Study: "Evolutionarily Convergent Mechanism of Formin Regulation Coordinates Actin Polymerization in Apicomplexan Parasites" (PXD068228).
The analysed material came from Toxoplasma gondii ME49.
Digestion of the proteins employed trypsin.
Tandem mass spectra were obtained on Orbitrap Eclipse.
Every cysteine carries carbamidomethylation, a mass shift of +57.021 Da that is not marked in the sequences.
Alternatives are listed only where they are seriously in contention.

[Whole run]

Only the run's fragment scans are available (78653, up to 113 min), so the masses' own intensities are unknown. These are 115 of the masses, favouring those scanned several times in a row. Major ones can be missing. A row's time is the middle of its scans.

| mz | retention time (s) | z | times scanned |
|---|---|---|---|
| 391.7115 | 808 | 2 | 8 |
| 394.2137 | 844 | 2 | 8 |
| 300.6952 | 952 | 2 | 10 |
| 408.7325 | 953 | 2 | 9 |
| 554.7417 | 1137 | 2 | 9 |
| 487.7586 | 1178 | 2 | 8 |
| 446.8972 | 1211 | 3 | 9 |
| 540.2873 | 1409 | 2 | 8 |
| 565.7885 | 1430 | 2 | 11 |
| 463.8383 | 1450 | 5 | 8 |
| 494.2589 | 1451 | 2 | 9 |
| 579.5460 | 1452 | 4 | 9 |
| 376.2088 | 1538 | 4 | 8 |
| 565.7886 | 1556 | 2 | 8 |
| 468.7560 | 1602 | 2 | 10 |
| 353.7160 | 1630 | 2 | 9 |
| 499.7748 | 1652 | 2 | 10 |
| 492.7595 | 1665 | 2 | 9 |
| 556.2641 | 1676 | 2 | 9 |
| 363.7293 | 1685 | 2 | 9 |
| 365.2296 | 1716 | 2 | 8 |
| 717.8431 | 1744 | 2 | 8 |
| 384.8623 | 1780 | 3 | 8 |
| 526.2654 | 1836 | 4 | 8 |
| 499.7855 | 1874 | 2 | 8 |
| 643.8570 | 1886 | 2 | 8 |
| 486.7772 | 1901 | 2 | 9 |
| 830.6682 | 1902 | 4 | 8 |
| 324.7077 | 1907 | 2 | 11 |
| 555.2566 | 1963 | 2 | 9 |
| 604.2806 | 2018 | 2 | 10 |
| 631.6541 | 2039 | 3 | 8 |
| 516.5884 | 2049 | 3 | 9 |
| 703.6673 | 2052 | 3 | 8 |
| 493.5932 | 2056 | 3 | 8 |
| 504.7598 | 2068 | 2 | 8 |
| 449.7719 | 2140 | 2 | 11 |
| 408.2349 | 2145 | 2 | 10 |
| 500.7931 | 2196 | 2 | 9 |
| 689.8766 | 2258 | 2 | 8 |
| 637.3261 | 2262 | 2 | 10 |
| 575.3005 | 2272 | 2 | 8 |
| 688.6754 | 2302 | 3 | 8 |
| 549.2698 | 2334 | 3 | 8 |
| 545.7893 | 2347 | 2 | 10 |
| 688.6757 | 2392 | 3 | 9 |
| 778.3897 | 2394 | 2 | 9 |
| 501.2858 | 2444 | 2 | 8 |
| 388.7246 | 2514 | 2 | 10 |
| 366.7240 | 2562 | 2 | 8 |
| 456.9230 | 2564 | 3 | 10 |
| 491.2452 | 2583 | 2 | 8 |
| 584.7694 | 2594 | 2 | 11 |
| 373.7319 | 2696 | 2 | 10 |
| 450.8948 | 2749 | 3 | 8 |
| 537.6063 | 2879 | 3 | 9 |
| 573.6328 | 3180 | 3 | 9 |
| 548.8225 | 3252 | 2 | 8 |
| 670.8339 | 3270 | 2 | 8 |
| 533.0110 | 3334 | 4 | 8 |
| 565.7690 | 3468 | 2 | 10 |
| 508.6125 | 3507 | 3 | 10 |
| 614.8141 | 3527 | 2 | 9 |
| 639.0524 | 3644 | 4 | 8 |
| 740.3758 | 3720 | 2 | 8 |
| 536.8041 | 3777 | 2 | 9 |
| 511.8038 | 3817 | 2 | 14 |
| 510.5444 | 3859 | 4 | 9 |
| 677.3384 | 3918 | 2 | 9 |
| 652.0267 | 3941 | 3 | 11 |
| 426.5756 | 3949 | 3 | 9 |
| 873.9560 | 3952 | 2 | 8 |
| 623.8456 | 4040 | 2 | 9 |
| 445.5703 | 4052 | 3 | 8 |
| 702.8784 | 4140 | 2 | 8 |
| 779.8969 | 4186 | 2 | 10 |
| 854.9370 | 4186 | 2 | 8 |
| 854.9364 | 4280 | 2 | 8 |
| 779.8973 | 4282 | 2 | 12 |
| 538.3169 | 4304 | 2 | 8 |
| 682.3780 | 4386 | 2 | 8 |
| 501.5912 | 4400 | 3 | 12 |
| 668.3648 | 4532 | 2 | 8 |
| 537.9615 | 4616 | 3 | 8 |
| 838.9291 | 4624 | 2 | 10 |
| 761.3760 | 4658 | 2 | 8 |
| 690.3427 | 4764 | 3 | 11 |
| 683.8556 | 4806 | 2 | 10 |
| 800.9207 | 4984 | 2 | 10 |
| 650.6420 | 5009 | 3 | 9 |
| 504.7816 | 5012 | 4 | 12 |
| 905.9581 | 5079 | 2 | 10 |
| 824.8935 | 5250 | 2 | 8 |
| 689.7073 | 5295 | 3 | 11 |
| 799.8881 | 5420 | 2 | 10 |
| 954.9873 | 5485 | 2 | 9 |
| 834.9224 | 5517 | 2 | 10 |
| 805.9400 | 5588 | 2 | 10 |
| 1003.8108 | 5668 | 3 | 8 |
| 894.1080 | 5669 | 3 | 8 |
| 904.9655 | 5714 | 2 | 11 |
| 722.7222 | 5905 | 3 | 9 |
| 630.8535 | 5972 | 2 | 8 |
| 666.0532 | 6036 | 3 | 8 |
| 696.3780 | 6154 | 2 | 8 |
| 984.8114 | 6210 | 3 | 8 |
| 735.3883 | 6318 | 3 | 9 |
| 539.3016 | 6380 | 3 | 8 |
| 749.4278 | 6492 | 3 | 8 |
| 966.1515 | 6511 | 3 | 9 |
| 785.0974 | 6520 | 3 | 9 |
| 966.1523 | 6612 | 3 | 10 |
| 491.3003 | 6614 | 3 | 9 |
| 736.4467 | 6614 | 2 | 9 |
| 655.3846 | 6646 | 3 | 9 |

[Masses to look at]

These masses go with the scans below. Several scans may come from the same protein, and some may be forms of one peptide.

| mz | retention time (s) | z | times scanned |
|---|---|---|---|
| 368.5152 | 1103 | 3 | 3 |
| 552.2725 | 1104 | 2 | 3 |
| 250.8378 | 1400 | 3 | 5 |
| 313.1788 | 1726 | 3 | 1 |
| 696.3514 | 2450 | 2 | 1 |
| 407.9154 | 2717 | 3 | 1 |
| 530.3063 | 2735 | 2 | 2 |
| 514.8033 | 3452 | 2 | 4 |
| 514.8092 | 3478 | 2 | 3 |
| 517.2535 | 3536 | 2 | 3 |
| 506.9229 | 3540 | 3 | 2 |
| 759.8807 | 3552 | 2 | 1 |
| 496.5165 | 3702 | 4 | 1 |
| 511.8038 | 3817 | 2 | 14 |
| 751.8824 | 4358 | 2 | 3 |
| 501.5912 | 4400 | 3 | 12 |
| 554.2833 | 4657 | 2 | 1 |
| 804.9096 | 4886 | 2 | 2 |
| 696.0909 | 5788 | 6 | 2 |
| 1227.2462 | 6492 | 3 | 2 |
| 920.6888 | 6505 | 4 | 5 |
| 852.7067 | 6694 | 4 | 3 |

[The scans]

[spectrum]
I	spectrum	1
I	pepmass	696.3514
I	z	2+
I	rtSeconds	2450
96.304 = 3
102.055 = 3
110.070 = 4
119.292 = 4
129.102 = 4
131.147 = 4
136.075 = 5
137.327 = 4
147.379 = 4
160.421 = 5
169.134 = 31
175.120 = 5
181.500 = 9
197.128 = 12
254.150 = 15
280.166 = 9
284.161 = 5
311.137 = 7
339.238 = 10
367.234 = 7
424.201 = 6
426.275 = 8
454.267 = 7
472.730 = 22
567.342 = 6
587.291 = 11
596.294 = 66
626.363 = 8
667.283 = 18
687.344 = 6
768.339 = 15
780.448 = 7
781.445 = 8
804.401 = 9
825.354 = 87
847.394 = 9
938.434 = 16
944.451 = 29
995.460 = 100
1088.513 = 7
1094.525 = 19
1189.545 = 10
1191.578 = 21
Possible sequences:
- LSPVGLGTASSCSR, probability 99%
Peak labels:
PV-CO internal	169.134
y1	175.120
PV internal	197.128
PVG internal	254.150
b3-H2O	280.166
SPV internal	284.161
PVGL internal	367.234
a5	426.275
b5	454.267
y12-H2O^2	587.291
y12^2	596.294
y6	667.283
parent-H2O^2	687.344
y7	768.339
y8	825.354
y9	938.434
y10	995.460
y11	1094.525
y12	1191.578

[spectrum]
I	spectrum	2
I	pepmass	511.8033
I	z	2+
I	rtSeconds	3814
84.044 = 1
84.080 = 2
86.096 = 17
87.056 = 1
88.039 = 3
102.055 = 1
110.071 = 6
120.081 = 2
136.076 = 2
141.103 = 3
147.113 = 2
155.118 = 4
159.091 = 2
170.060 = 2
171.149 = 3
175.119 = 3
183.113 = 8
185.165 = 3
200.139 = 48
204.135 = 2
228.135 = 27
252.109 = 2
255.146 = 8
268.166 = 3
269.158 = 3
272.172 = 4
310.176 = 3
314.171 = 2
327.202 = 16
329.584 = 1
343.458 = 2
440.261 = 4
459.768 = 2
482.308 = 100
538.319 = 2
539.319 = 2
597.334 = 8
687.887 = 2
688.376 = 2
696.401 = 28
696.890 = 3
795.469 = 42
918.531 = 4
Possible sequences:
- NLVVDPLPR, probability 99%
Peak labels:
immonium L/I	86.096
a1	87.056
immonium D	88.039
y1	175.119
a2	200.139
b2	228.135
y2-NH3	255.146
y2	272.172
b3-NH3	310.176
VVD internal	314.171
b3	327.202
y4	482.308
y5	597.334
y6	696.401
y7	795.469

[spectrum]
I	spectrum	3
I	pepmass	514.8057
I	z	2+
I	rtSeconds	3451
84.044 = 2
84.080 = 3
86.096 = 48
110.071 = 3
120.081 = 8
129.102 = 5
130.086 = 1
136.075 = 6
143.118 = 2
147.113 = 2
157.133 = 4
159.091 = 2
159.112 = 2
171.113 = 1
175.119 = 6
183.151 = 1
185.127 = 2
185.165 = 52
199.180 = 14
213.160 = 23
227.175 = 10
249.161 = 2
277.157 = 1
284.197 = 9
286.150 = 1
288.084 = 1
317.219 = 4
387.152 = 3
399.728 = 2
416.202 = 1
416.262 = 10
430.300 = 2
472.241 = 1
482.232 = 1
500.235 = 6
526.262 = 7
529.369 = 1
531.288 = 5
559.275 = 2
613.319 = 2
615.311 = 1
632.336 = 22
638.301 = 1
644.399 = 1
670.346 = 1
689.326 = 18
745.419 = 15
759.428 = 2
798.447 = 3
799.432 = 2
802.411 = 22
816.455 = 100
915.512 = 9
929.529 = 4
Possible sequences:
- LVALTDLQR, probability 90%
Peak labels:
immonium Q-NH3	84.044
immonium L/I	86.096
VA-CO internal	143.118
AL-CO internal	157.133
VA internal	171.113
y1	175.119
AL internal	185.127
a2	185.165
b2	213.160
b3	284.197
y2-NH3	286.150
y7-H2O^2	399.728
y3	416.262
y4	531.288
y5-NH3	615.311
y5	632.336
y6	745.419
y7-H2O	798.447
y7-NH3	799.432
y7	816.455
Likely interfering peptide: VLGDDVIIGK/2 at m/z 514.80, with y1 147.113, y3 317.219, y4 430.300, b5 500.235, y5 529.369, y6 644.399, y7 759.428, y9 929.529

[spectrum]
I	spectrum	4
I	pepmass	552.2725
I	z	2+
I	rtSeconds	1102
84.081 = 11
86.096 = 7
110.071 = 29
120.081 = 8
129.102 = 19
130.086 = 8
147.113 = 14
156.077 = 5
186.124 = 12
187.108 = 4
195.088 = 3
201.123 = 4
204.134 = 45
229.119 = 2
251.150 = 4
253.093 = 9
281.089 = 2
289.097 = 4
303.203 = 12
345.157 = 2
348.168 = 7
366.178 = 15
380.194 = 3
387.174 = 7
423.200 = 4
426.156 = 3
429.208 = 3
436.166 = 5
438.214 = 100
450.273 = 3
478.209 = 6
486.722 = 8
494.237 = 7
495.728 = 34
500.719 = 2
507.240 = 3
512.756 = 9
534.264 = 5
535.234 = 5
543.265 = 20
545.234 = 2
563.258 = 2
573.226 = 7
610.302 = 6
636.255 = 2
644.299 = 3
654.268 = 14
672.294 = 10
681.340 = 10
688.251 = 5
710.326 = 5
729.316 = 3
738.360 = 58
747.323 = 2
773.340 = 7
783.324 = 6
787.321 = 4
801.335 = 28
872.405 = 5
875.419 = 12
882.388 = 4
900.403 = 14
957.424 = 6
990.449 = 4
Possible sequences:
- LDHGACFVGK, probability 90%
Peak labels:
immonium K-NH3	84.081
immonium L/I	86.096
immonium H	110.071
immonium F	120.081
y1-H2O	129.102
y1-NH3	130.086
y1	147.113
y2-H2O	186.124
y2-NH3	187.108
HG internal	195.088
a2	201.123
y2	204.134
b2	229.119
DH internal	253.093
GAC internal	289.097
y3	303.203
b3-H2O	348.168
b3	366.178
b4	423.200
HGAC internal	426.156
GACF internal	436.166
y8^2	438.214
y4	450.273
ACFV internal	478.209
y9-H2O^2	486.722
b5	494.237
y9^2	495.728
parent-H2O^2	543.265
y5	610.302
b6-H2O	636.255
b6	654.268
y6	681.340
y7	738.360
a7	773.340
b7-H2O	783.324
b7	801.335
a8	872.405
y8	875.419
b8-H2O	882.388
b8	900.403
b9	957.424
y9	990.449

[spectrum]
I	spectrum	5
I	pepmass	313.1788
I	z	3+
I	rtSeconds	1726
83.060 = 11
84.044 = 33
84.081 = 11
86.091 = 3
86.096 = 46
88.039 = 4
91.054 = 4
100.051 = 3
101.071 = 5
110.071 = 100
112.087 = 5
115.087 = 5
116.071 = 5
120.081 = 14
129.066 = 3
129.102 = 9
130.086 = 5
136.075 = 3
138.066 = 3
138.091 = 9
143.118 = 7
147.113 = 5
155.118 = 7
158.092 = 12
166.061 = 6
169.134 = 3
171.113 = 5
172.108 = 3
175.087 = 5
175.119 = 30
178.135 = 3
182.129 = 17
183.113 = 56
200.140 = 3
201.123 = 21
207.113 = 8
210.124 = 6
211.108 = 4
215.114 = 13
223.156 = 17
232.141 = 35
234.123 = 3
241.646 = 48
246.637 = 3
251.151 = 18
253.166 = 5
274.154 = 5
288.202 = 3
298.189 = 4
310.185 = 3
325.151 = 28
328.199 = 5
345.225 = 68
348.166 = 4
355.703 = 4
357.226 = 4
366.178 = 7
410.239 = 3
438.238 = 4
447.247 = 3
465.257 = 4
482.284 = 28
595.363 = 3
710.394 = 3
Possible sequences:
- QVDLHLGR, probability 99%
Peak labels:
immonium Q-NH3	84.044
immonium L/I	86.096
immonium D	88.039
a1	101.071
immonium H	110.071
immonium R-NH3	112.087
LG-CO internal	143.118
y1-NH3	158.092
LG internal	171.113
y1	175.119
a2	200.140
b2-H2O	210.124
b2-NH3	211.108
y2-NH3	215.114
LH-CO internal	223.156
y2	232.141
y4^2	241.646
LH internal	251.151
y5^2	298.189
b3-H2O	325.151
y3-NH3	328.199
y3	345.225
y6^2	355.703
DLH internal	366.178
b4-H2O	438.238
y4-NH3	465.257
y4	482.284
y5	595.363
y6	710.394

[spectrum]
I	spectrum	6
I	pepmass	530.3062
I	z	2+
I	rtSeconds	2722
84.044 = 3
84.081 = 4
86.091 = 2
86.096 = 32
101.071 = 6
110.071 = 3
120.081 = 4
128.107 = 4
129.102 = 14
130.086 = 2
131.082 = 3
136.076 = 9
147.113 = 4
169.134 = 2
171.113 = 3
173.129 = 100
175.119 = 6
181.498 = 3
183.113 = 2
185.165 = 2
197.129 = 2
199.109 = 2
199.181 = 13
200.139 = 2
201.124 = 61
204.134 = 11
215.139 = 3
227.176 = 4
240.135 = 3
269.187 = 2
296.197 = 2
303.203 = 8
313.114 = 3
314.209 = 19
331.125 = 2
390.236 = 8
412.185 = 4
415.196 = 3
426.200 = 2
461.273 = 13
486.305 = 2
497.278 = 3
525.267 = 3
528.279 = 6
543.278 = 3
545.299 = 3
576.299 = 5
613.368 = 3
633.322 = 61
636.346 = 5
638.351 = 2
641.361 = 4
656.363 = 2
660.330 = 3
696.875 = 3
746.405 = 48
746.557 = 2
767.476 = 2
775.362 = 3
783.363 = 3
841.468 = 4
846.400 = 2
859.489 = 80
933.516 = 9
Possible sequences:
- TVLLGDASVGK, probability 99%
Peak labels:
immonium K-NH3	84.081
immonium L/I	86.096
y1-H2O	129.102
y1-NH3	130.086
y1	147.113
LG internal	171.113
a2	173.129
b2-H2O	183.113
LL-CO internal	199.181
b2	201.124
y2	204.134
LL internal	227.176
b3-H2O	296.197
y3	303.203
b3	314.209
GDAS internal	331.125
y4	390.236
y5	461.273
y6	576.299
y7	633.322
y8	746.405
y9	859.489

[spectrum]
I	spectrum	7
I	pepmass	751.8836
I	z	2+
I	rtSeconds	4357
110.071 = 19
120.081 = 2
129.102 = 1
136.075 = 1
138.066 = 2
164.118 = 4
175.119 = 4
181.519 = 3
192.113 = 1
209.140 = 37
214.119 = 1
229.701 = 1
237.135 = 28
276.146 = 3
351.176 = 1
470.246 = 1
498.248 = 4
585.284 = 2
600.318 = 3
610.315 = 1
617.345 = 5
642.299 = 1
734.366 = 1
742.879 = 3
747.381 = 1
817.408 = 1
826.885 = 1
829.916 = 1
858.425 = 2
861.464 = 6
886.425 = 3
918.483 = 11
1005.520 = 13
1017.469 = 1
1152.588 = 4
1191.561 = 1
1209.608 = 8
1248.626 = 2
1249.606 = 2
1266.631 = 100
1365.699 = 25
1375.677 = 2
Possible sequences:
- HVGGFSGPFPMTLR, probability 99%
Peak labels:
immonium H	110.071
immonium F	120.081
y1	175.119
a2	209.140
VGG internal	214.119
b2	237.135
b3-H2O	276.146
b4	351.176
b5	498.248
b6	585.284
y5-NH3	600.318
y5	617.345
b7	642.299
parent-H2O^2	742.879
y6-NH3	747.381
a9	858.425
y7	861.464
b9	886.425
y8	918.483
y9	1005.520
y10	1152.588
y11	1209.608
y12-H2O	1248.626
y12-NH3	1249.606
y12	1266.631
y13	1365.699

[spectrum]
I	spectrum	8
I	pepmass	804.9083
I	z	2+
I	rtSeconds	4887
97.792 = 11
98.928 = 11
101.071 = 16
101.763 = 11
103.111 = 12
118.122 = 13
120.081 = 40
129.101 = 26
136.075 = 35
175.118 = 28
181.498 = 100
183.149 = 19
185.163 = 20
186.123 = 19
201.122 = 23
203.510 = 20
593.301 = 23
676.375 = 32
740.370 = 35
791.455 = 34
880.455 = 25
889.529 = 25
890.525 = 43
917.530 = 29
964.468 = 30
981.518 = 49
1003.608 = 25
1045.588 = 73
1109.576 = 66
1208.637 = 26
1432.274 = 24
Possible sequences:
- TGQNVQQLFSM[Oxidation]IAR, probability 90%
Peak labels:
immonium Q	101.071
immonium F	120.081
y1	175.118
y5	593.301
y6-CH4SO	676.375
y6	740.370
y8-NH3	964.468
y8	981.518
y9	1109.576
y10	1208.637

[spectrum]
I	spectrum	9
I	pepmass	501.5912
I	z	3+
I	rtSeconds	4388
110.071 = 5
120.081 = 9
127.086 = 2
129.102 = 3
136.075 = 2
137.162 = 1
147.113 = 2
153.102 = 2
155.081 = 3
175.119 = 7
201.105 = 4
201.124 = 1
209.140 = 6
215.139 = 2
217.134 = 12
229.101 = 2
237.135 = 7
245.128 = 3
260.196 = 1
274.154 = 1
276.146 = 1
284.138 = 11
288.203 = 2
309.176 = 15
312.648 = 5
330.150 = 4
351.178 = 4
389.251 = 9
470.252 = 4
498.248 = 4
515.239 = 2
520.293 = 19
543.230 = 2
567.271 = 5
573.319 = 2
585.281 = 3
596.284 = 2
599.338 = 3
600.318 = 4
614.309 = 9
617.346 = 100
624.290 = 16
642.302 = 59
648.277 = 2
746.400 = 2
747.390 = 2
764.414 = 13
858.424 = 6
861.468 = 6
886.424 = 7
The same neutral mass as scan 7, in a different charge state. The peaks in common include that scan's b4, b5, b6, b7, b9, y1, y5 and y7.
Possible sequences:
- HVGGFSGPFPMTLR, probability 99%
Peak labels:
immonium H	110.071
immonium F	120.081
GP-CO internal	127.086
GP internal	155.081
y1	175.119
PM-CO internal	201.105
a2	209.140
TL internal	215.139
PF-CO internal	217.134
PM internal	229.101
b2	237.135
PF internal	245.128
b3-H2O	276.146
b6-H2O^2	284.138
y2	288.203
y5^2	309.176
b7-H2O^2	312.648
PMT internal	330.150
b4	351.178
y3	389.251
a5	470.252
b5	498.248
y4	520.293
b6-H2O	567.271
b6	585.281
y5-H2O	599.338
y5-NH3	600.318
a7	614.309
y5	617.346
b7-H2O	624.290
b7	642.302
y6-H2O	746.400
y6-NH3	747.390
y6	764.414
a9	858.424
y7	861.468
b9	886.424

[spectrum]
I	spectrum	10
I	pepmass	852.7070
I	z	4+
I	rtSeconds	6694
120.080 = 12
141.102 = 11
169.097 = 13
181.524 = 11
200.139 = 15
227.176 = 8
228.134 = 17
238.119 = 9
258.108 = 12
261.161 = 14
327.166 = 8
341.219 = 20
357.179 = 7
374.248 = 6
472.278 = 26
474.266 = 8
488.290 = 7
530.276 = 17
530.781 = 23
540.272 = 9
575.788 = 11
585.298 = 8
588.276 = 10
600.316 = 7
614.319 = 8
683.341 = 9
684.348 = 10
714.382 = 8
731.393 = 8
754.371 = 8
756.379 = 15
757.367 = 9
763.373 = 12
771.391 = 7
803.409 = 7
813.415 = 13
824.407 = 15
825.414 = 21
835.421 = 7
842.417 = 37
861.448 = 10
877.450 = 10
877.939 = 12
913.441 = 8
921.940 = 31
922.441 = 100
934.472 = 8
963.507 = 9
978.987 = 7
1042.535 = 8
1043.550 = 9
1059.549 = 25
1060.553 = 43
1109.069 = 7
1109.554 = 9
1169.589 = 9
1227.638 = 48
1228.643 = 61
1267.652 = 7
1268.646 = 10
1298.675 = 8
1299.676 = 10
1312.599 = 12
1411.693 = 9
Possible sequences:
- LQSHFASAPGTAVQEVFLLLAPAPTFNQPVEK, probability 90%
Peak labels:
immonium F	120.080
ASAP internal	327.166
VQE internal	357.179
FLL internal	374.248
y4	472.278
y9^2	530.276
b11-H2O^2	540.272
b12-H2O^2	575.788
PTFNQ internal	588.276
y11^2	614.319
b6	684.348
y6	714.382
b15-NH3^2	754.371
b16-H2O^2	803.409
b8-H2O	824.407
b8	842.417
y7	861.448
b9-NH3	922.441
y9	1059.549
y11	1227.638
y11 M+1	1228.643
b13	1267.652
b13 M+1	1268.646
y12	1298.675
y12 M+1	1299.676

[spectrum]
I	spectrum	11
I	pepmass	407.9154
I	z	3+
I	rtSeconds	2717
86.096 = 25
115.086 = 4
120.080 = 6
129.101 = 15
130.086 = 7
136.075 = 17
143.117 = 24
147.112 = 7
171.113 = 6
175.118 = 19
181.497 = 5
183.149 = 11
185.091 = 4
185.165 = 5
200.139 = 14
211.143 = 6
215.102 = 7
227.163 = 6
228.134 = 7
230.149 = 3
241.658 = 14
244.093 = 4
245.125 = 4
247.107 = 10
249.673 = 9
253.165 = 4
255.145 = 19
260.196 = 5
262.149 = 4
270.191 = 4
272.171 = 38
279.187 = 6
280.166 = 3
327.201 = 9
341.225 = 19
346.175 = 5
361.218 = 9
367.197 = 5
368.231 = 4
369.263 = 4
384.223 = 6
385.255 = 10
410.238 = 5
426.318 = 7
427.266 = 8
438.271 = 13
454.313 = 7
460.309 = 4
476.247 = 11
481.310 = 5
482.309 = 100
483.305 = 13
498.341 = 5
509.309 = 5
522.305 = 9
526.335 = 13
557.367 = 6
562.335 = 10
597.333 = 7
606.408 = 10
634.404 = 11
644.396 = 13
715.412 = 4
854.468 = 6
Relative to scan 2, this peptide measures about 199.13 Da heavier. Recurring here: scan 2's y1, y2, y4 and y5. Shifted by that mass: scan 2's b2 to 427.266 (b4 here), b3 to 526.335 (b5 here).
Possible sequences:
- AKNLVVDPLPR, probability 99%
Peak labels:
immonium L/I	86.096
y1	175.118
PL-CO internal	183.149
b2	200.139
PL internal	211.143
VD internal	215.102
NL internal	228.134
y4^2	241.658
y2-NH3	255.145
y2	272.171
NLV internal	327.201
y3-NH3	368.231
y3	385.255
b4-NH3	410.238
b4	427.266
y4	482.309
a5	498.341
b5-NH3	509.309
b5	526.335
y5	597.333
Likely interfering peptide: VLRPPALDVSR/3 at m/z 408.25, with y2 262.149, y3 361.218, b3 369.263, y4 476.247, b6 634.404, y8 854.468

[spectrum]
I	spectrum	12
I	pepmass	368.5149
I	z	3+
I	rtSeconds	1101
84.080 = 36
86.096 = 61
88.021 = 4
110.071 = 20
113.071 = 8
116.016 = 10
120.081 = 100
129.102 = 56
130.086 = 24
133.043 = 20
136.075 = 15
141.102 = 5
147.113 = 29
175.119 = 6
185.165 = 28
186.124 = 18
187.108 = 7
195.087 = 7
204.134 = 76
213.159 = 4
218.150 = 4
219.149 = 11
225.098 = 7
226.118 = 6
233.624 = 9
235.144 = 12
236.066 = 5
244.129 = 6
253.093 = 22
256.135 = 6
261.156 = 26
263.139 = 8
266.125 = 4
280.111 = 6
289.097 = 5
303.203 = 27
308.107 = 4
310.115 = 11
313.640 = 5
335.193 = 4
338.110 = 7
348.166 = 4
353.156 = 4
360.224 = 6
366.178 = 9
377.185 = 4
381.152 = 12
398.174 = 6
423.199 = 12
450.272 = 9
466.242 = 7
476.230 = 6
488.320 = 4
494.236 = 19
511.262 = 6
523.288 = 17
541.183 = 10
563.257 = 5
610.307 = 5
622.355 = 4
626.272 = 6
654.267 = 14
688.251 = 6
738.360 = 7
The same neutral mass as scan 4, at another charge and at about the same time. The peaks in common include that scan's b5, b6, y1, y2, y3, y4, y5 and y7.
Possible sequences:
- LDHGACFVGK, probability 99%
Peak labels:
immonium K-NH3	84.080
immonium L/I	86.096
immonium H	110.071
immonium F	120.081
y1-H2O	129.102
y1-NH3	130.086
immonium C(cam)	133.043
y1	147.113
y2-H2O	186.124
y2-NH3	187.108
HG internal	195.087
y2	204.134
DH-CO internal	225.098
DH internal	253.093
HGA internal	266.125
CF-CO internal	280.111
GAC internal	289.097
y3	303.203
CF internal	308.107
DHG internal	310.115
b3-H2O	348.166
b3	366.178
DHGA internal	381.152
b4	423.199
y4	450.272
a5	466.242
b5-H2O	476.230
b5	494.236
y5	610.307
a6	626.272
b6	654.267
y7	738.360

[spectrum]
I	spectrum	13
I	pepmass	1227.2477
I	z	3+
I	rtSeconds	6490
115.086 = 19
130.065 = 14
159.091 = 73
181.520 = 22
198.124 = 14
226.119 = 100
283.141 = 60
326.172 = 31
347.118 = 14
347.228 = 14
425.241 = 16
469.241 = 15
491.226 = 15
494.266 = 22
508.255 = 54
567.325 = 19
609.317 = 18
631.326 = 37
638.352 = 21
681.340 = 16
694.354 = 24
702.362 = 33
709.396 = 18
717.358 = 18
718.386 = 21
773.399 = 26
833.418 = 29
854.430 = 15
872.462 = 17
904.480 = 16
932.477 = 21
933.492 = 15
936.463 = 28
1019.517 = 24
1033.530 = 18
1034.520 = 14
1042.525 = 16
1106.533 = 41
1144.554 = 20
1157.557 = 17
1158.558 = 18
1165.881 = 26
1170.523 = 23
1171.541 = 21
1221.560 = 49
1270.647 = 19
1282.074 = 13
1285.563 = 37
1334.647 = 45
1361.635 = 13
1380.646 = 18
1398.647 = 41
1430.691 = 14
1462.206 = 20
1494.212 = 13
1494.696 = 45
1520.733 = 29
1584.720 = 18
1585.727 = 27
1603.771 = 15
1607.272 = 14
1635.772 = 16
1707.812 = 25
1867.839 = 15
Possible sequences:
- VSPQGPQPLDVTTTGSALCWWLDSM[Oxidation]YAAHM[Oxidation]SLK, probability 90%
Peak labels:
immonium W	159.091
PQG internal	283.141
PLD internal	326.172
y3	347.228
PLDV internal	425.241
b5	469.241
y4	494.266
PQGPQ internal	508.255
y5-CH4SO	567.325
y5	631.326
b7	694.354
y6	702.362
y7-CH4SO	709.396
y7	773.399
y8-CH4SO	872.462
b9	904.480
y8	936.463
b10	1019.517
y10-CH4SO	1106.533
y10	1170.523
y20-H2O^2	1171.541
parent-NH3^3	1221.560
y11	1285.563
y12-CH4SO	1334.647
y12-H2O	1380.646
y12	1398.647
y13	1584.720
y13 M+1	1585.727

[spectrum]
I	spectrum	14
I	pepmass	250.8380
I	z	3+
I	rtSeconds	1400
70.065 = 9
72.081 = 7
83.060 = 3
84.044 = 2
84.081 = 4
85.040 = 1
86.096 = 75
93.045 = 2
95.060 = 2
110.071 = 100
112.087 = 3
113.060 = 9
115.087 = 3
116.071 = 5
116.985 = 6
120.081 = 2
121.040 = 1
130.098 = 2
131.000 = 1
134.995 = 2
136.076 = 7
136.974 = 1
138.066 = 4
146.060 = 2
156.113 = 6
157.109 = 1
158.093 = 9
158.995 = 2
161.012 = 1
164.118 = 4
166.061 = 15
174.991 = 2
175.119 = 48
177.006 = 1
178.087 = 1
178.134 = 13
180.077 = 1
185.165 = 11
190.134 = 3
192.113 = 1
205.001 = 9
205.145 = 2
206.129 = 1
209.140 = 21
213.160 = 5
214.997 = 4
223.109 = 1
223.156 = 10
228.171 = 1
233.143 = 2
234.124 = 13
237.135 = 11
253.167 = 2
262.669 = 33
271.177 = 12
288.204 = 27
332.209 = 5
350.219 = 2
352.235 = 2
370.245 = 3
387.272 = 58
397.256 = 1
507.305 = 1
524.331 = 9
Possible sequences: no confident match

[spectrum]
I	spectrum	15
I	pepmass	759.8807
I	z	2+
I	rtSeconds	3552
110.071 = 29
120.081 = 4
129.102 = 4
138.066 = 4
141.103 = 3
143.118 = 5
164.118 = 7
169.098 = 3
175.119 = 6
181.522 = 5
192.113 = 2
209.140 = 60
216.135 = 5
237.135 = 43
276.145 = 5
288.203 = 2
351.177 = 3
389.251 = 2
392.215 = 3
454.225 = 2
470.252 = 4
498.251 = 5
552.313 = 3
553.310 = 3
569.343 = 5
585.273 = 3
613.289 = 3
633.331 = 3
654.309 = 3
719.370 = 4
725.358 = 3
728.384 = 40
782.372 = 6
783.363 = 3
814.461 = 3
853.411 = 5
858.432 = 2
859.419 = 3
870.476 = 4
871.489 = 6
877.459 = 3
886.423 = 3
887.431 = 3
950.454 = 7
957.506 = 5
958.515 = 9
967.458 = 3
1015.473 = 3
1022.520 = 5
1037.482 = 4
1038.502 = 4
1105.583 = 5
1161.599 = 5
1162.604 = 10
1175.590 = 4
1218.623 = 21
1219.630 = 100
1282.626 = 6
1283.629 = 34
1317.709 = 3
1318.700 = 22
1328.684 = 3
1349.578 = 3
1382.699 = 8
Relative to scan 7, the neutral mass is about 15.99 Da heavier. Recurring here: scan 7's b2, b4, b5, b6, b9 and y1. Shifted by that mass: that scan's y7 to 877.459, y12 to 1282.626.
Possible sequences:
- HVGGFSGPFPM[Oxidation]TLR, probability 99%
Peak labels:
immonium H	110.071
immonium F	120.081
y1	175.119
a2	209.140
b2	237.135
b3-H2O	276.145
y2	288.203
b4	351.177
y3	389.251
a5	470.252
b5	498.251
y5-CH4SO	569.343
b6	585.273
y7	877.459
b9	886.423
y11-CH4SO	1161.599
y12-CH4SO	1218.623
y12	1282.626
Likely interfering peptide: SKNPEIVNTASVSPAGAFDASSK/3 at m/z 759.72, with b2 216.135, y4 392.215, y6 654.309, y8 782.372, y9 853.411, y10 950.454

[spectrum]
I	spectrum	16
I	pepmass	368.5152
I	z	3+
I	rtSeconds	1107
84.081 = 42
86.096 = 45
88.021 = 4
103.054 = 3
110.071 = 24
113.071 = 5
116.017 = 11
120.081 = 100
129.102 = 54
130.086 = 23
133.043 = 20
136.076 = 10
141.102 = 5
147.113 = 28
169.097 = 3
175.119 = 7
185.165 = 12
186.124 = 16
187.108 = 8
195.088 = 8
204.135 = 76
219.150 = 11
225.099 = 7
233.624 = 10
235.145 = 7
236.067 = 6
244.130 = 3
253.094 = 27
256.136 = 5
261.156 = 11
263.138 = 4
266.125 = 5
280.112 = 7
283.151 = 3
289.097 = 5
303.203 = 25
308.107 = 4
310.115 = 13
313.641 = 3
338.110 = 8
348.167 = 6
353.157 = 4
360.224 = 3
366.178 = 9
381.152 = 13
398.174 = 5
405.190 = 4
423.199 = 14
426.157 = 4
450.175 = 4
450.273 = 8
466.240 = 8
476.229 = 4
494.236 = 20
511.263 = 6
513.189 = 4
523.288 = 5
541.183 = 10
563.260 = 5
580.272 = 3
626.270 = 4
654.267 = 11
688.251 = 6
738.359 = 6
Same precursor as scan 12 and at about the same time. Recurring here: scan 12's b4, b5, b6, y1, y2, y3, y4 and y7.
Possible sequences:
- LDHGACFVGK, probability 99%
Peak labels:
immonium K-NH3	84.081
immonium L/I	86.096
immonium H	110.071
immonium F	120.081
y1-H2O	129.102
y1-NH3	130.086
immonium C(cam)	133.043
y1	147.113
y2-H2O	186.124
y2-NH3	187.108
HG internal	195.088
y2	204.135
DH-CO internal	225.099
DH internal	253.094
HGA internal	266.125
CF-CO internal	280.112
GAC internal	289.097
y3	303.203
CF internal	308.107
DHG internal	310.115
b3-H2O	348.167
b3	366.178
DHGA internal	381.152
b4-H2O	405.190
b4	423.199
HGAC internal	426.157
y4	450.273
a5	466.240
b5-H2O	476.229
b5	494.236
a6	626.270
b6	654.267
y7	738.359

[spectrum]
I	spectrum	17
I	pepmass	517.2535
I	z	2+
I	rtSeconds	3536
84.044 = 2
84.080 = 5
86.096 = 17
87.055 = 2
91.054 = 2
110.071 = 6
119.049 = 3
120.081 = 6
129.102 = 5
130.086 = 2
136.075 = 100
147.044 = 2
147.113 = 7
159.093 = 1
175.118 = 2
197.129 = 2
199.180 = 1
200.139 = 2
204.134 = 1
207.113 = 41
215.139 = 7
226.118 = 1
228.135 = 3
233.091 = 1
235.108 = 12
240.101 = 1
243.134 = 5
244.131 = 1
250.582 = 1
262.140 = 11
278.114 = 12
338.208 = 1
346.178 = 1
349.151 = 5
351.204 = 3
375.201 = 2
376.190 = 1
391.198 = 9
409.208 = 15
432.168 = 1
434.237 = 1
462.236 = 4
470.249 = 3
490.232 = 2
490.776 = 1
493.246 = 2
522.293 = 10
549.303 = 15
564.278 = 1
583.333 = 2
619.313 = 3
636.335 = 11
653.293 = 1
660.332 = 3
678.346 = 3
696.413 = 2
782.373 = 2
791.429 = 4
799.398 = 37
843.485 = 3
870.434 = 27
Possible sequences:
- YAYNLFDK, probability 99%
Peak labels:
immonium K-NH3	84.080
immonium L/I	86.096
immonium N	87.055
immonium F	120.081
y1-H2O	129.102
y1-NH3	130.086
immonium Y	136.075
y1	147.113
NL-CO internal	200.139
a2	207.113
NL internal	228.135
b2	235.108
y2-H2O	244.131
y2	262.140
YN internal	278.114
AYN internal	349.151
NLF internal	375.201
LFD internal	376.190
y3-H2O	391.198
y3	409.208
AYNL internal	462.236
NLFD internal	490.232
y4	522.293
y5-NH3	619.313
y5	636.335
y6-NH3	782.373
y6	799.398
y7	870.434

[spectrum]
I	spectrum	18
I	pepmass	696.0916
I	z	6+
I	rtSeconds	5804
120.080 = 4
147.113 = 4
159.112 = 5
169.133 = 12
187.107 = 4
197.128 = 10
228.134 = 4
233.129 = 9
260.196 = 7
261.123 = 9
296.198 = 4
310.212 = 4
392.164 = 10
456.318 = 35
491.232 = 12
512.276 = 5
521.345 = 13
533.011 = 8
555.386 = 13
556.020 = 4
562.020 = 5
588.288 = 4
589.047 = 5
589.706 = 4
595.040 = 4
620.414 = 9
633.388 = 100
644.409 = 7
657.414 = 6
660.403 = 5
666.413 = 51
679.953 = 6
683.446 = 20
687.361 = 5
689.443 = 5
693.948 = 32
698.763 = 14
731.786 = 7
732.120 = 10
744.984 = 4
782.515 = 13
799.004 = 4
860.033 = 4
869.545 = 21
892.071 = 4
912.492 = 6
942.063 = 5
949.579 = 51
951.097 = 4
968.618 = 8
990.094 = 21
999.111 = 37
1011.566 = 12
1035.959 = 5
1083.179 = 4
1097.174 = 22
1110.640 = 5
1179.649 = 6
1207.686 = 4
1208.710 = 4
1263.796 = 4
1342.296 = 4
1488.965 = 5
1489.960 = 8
Possible sequences: no reliable match

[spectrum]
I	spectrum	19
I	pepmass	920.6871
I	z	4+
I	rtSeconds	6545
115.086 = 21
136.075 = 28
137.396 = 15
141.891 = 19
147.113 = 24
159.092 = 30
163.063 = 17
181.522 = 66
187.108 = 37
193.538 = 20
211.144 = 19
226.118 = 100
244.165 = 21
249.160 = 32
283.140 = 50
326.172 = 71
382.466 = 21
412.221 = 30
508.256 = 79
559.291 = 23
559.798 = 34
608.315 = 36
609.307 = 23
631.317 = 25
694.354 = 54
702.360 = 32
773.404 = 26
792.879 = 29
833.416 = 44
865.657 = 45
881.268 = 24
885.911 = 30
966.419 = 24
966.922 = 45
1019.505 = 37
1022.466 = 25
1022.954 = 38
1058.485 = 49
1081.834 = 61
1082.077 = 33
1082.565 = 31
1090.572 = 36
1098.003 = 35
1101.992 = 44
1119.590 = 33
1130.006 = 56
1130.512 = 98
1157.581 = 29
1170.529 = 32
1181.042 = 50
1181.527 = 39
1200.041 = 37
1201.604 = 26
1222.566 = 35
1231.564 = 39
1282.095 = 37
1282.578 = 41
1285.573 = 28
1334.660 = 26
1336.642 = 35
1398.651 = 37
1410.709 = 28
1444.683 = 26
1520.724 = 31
Same neutral mass as scan 13, in a different charge state. The peaks in common include scan 13's b7, b10, y5, y6, y7, y10, y11 and y12.
Possible sequences:
- VSPQGPQPLDVTTTGSALCWWLDSM[Oxidation]YAAHM[Oxidation]SLK, probability 90%
Peak labels:
immonium Y	136.075
y1	147.113
immonium W	159.092
b2	187.108
PQG internal	283.140
PLD internal	326.172
b4	412.221
PQGPQ internal	508.256
y5	631.317
b7	694.354
y6	702.360
y7	773.404
y14^2	885.911
b10	1019.505
y16^2	1022.466
y19-CH4SO^2	1098.003
y19^2	1130.006
y19^2 M+1	1130.512
y10	1170.529
b12-H2O	1201.604
y11	1285.573
y12	1398.651
y13-CH4SO	1520.724

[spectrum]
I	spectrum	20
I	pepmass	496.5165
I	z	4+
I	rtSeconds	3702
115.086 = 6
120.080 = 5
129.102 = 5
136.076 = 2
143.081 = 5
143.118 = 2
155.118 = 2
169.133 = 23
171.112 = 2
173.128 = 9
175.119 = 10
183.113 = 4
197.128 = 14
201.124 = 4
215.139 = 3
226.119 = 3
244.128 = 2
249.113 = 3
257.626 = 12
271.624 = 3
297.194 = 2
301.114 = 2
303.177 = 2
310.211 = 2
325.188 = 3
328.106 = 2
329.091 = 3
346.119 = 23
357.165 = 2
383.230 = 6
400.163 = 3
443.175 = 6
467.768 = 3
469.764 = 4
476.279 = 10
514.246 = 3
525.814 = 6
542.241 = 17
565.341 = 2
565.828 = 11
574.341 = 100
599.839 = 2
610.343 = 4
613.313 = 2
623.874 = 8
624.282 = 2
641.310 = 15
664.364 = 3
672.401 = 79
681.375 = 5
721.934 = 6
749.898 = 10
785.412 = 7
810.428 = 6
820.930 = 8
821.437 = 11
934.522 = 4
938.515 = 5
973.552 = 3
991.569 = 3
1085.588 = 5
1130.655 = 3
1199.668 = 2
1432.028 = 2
Possible sequences:
- AATVAAGNELFKEALGHQR, probability 99%
Peak labels:
a2	115.086
immonium F	120.080
b2	143.081
y1	175.119
b3-H2O	226.119
b3	244.128
y2	303.177
b4-H2O	325.188
y8^2	469.764
y10^2	599.839
y5	610.343
y11^2	664.364
y6	681.375
y13^2	749.898
y14^2	785.412
y7	810.428
y15^2	820.930
y15^2 M+1	821.437
y8	938.515
y9	1085.588

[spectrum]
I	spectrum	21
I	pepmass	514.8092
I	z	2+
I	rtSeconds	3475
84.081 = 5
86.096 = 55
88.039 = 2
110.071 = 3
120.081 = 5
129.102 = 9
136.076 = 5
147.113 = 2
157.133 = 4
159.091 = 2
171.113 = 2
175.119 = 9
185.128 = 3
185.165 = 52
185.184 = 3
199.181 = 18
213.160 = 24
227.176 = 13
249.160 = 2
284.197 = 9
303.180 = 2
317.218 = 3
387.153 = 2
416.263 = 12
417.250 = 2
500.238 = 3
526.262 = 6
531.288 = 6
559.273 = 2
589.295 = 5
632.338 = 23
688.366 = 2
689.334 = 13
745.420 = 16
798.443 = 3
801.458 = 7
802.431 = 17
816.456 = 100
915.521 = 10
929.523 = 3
Same precursor as scan 3 and at about the same time. Recurring here: scan 3's b2, b3, y1, y3, y4, y5, y6 and y7.
Possible sequences:
- LVALTDLQR, probability 99%
Peak labels:
immonium L/I	86.096
immonium D	88.039
AL-CO internal	157.133
VA internal	171.113
y1	175.119
AL internal	185.128
a2	185.165
b2	213.160
b3	284.197
y2	303.180
y3	416.263
y4	531.288
y5	632.338
y6	745.420
y7-H2O	798.443
y7	816.456
y8	915.521

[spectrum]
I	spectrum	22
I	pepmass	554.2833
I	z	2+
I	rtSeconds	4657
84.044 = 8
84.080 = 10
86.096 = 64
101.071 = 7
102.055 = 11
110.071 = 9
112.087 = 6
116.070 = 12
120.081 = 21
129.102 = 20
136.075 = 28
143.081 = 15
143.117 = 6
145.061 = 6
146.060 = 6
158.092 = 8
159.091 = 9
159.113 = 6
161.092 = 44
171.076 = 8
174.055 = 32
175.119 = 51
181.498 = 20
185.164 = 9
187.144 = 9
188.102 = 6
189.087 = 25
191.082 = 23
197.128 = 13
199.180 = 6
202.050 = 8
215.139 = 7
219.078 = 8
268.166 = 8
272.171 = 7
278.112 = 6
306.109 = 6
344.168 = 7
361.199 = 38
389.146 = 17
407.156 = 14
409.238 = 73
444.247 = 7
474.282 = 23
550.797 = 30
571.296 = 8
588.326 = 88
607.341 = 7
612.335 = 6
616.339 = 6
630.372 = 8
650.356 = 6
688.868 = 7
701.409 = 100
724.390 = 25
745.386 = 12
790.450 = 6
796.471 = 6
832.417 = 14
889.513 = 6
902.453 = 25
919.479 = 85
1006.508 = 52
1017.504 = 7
Possible sequences:
- TSW[Dioxidation]LNLWR, probability 90%
Peak labels:
immonium L/I	86.096
immonium R-NH3	112.087
y1-NH3	158.092
immonium W	159.091
a2	161.092
b2-H2O	171.076
y1	175.119
b2	189.087
SW[Dioxidation]-CO internal	278.112
SW[Dioxidation] internal	306.109
y2-NH3	344.168
y2	361.199
b3-H2O	389.146
b3	407.156
y3	474.282
y4-NH3	571.296
y4	588.326
y5	701.409
y6-NH3	902.453
y6	919.479
y7	1006.508

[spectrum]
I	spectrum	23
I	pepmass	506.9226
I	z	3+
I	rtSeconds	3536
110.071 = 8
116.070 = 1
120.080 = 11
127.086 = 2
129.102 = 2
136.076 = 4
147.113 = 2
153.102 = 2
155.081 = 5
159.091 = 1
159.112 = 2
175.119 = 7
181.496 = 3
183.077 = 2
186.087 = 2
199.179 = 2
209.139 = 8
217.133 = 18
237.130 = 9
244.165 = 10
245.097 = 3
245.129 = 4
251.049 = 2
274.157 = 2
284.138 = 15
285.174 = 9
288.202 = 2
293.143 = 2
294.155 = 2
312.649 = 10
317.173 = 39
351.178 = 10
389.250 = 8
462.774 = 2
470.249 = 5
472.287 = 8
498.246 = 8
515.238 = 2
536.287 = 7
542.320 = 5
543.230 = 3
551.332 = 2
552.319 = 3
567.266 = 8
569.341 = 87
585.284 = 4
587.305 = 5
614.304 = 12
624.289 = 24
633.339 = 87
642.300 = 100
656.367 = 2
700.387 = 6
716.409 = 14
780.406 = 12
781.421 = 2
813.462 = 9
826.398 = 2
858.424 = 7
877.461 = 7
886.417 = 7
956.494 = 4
The same neutral mass as scan 15, at another charge and at about the same time. Recurring here: that scan's b4, b5, b6, b9, y1, y2, y3 and y7.
Possible sequences:
- HVGGFSGPFPM[Oxidation]TLR, probability 99%
Peak labels:
immonium H	110.071
immonium F	120.080
GP-CO internal	127.086
GP internal	155.081
y1	175.119
a2	209.139
PF-CO internal	217.133
PM[Oxidation] internal	245.097
PF internal	245.129
b6-H2O^2	284.138
y5-CH4SO^2	285.174
y2	288.202
b6^2	293.143
b3	294.155
b7-H2O^2	312.649
y5^2	317.173
b4	351.178
y3	389.250
a5	470.249
y4-CH4SO	472.287
b5	498.246
y4	536.287
b6-H2O	567.266
y5-CH4SO	569.341
b6	585.284
a7	614.304
b7-H2O	624.289
y5	633.339
b7	642.300
y6-CH4SO	716.409
y6	780.406
y7-CH4SO	813.462
a9	858.424
y7	877.461
b9	886.417

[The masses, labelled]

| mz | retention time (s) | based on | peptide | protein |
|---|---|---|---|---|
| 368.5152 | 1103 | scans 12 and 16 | LDHGACFVGK | GRA12 |
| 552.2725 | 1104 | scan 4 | LDHGACFVGK | GRA12 |
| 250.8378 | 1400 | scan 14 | unknown | - |
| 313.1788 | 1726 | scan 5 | QVDLHLGR | Ras-related protein Rab-5C, putative (S8G8J6) |
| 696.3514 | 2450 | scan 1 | LSPVGLGTASSCSR | Transporter, major facilitator family protein (S8G252) |
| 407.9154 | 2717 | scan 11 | AKNLVVDPLPR | GRA12 |
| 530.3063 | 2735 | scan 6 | TVLLGDASVGK | Ras-related protein Rab-5C, putative (S8G8J6) |
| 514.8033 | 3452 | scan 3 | LVALTDLQR | Transporter, major facilitator family protein (S8G252) |
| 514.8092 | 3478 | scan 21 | LVALTDLQR | Transporter, major facilitator family protein (S8G252) |
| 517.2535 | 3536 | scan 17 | YAYNLFDK | GRA12 |
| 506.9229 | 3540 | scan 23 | HVGGFSGPFPM[Oxidation]TLR | GRA12 |
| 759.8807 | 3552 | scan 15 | HVGGFSGPFPM[Oxidation]TLR | GRA12 |
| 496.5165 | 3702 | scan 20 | AATVAAGNELFKEALGHQR | GRA12 |
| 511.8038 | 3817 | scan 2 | NLVVDPLPR | GRA12 |
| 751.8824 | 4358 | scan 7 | HVGGFSGPFPMTLR | GRA12 |
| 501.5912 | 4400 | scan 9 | HVGGFSGPFPMTLR | GRA12 |
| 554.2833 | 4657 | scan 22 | TSW[Dioxidation]LNLWR | GRA12 |
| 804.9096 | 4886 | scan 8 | TGQNVQQLFSM[Oxidation]IAR | Ras-related protein Rab-5C, putative (S8G8J6) |
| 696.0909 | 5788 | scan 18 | unknown | - |
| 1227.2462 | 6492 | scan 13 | VSPQGPQPLDVTTTGSALCWWLDSM[Oxidation]YAAHM[Oxidation]SLK | GRA12 |
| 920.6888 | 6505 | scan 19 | VSPQGPQPLDVTTTGSALCWWLDSM[Oxidation]YAAHM[Oxidation]SLK | GRA12 |
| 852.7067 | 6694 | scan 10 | LQSHFASAPGTAVQEVFLLLAPAPTFNQPVEK | GRA12 |

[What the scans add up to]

- Scans 1, 3 and 21: 2 peptides of Transporter, major facilitator family protein (TGME49_316280, S8G252). These scans cover residues 93-106 and 447-455 of its 531 residues.
- Scans 2, 4, 7, 9, 10, 11, 12, 13, 15, 16, 17, 19, 20, 22 and 23: 9 peptides of Dense granule protein GRA12 (GRA12, S8GHD8). These scans cover residues 44-57, 63-116, 130-137, 186-225 and 233-251 of its 436 residues.
- Scans 5, 6 and 8: 3 peptides of Ras-related protein Rab-5C, putative (TGME49_219720, S8G8J6). These scans cover residues 43-53, 161-168 and 185-198 of its 243 residues.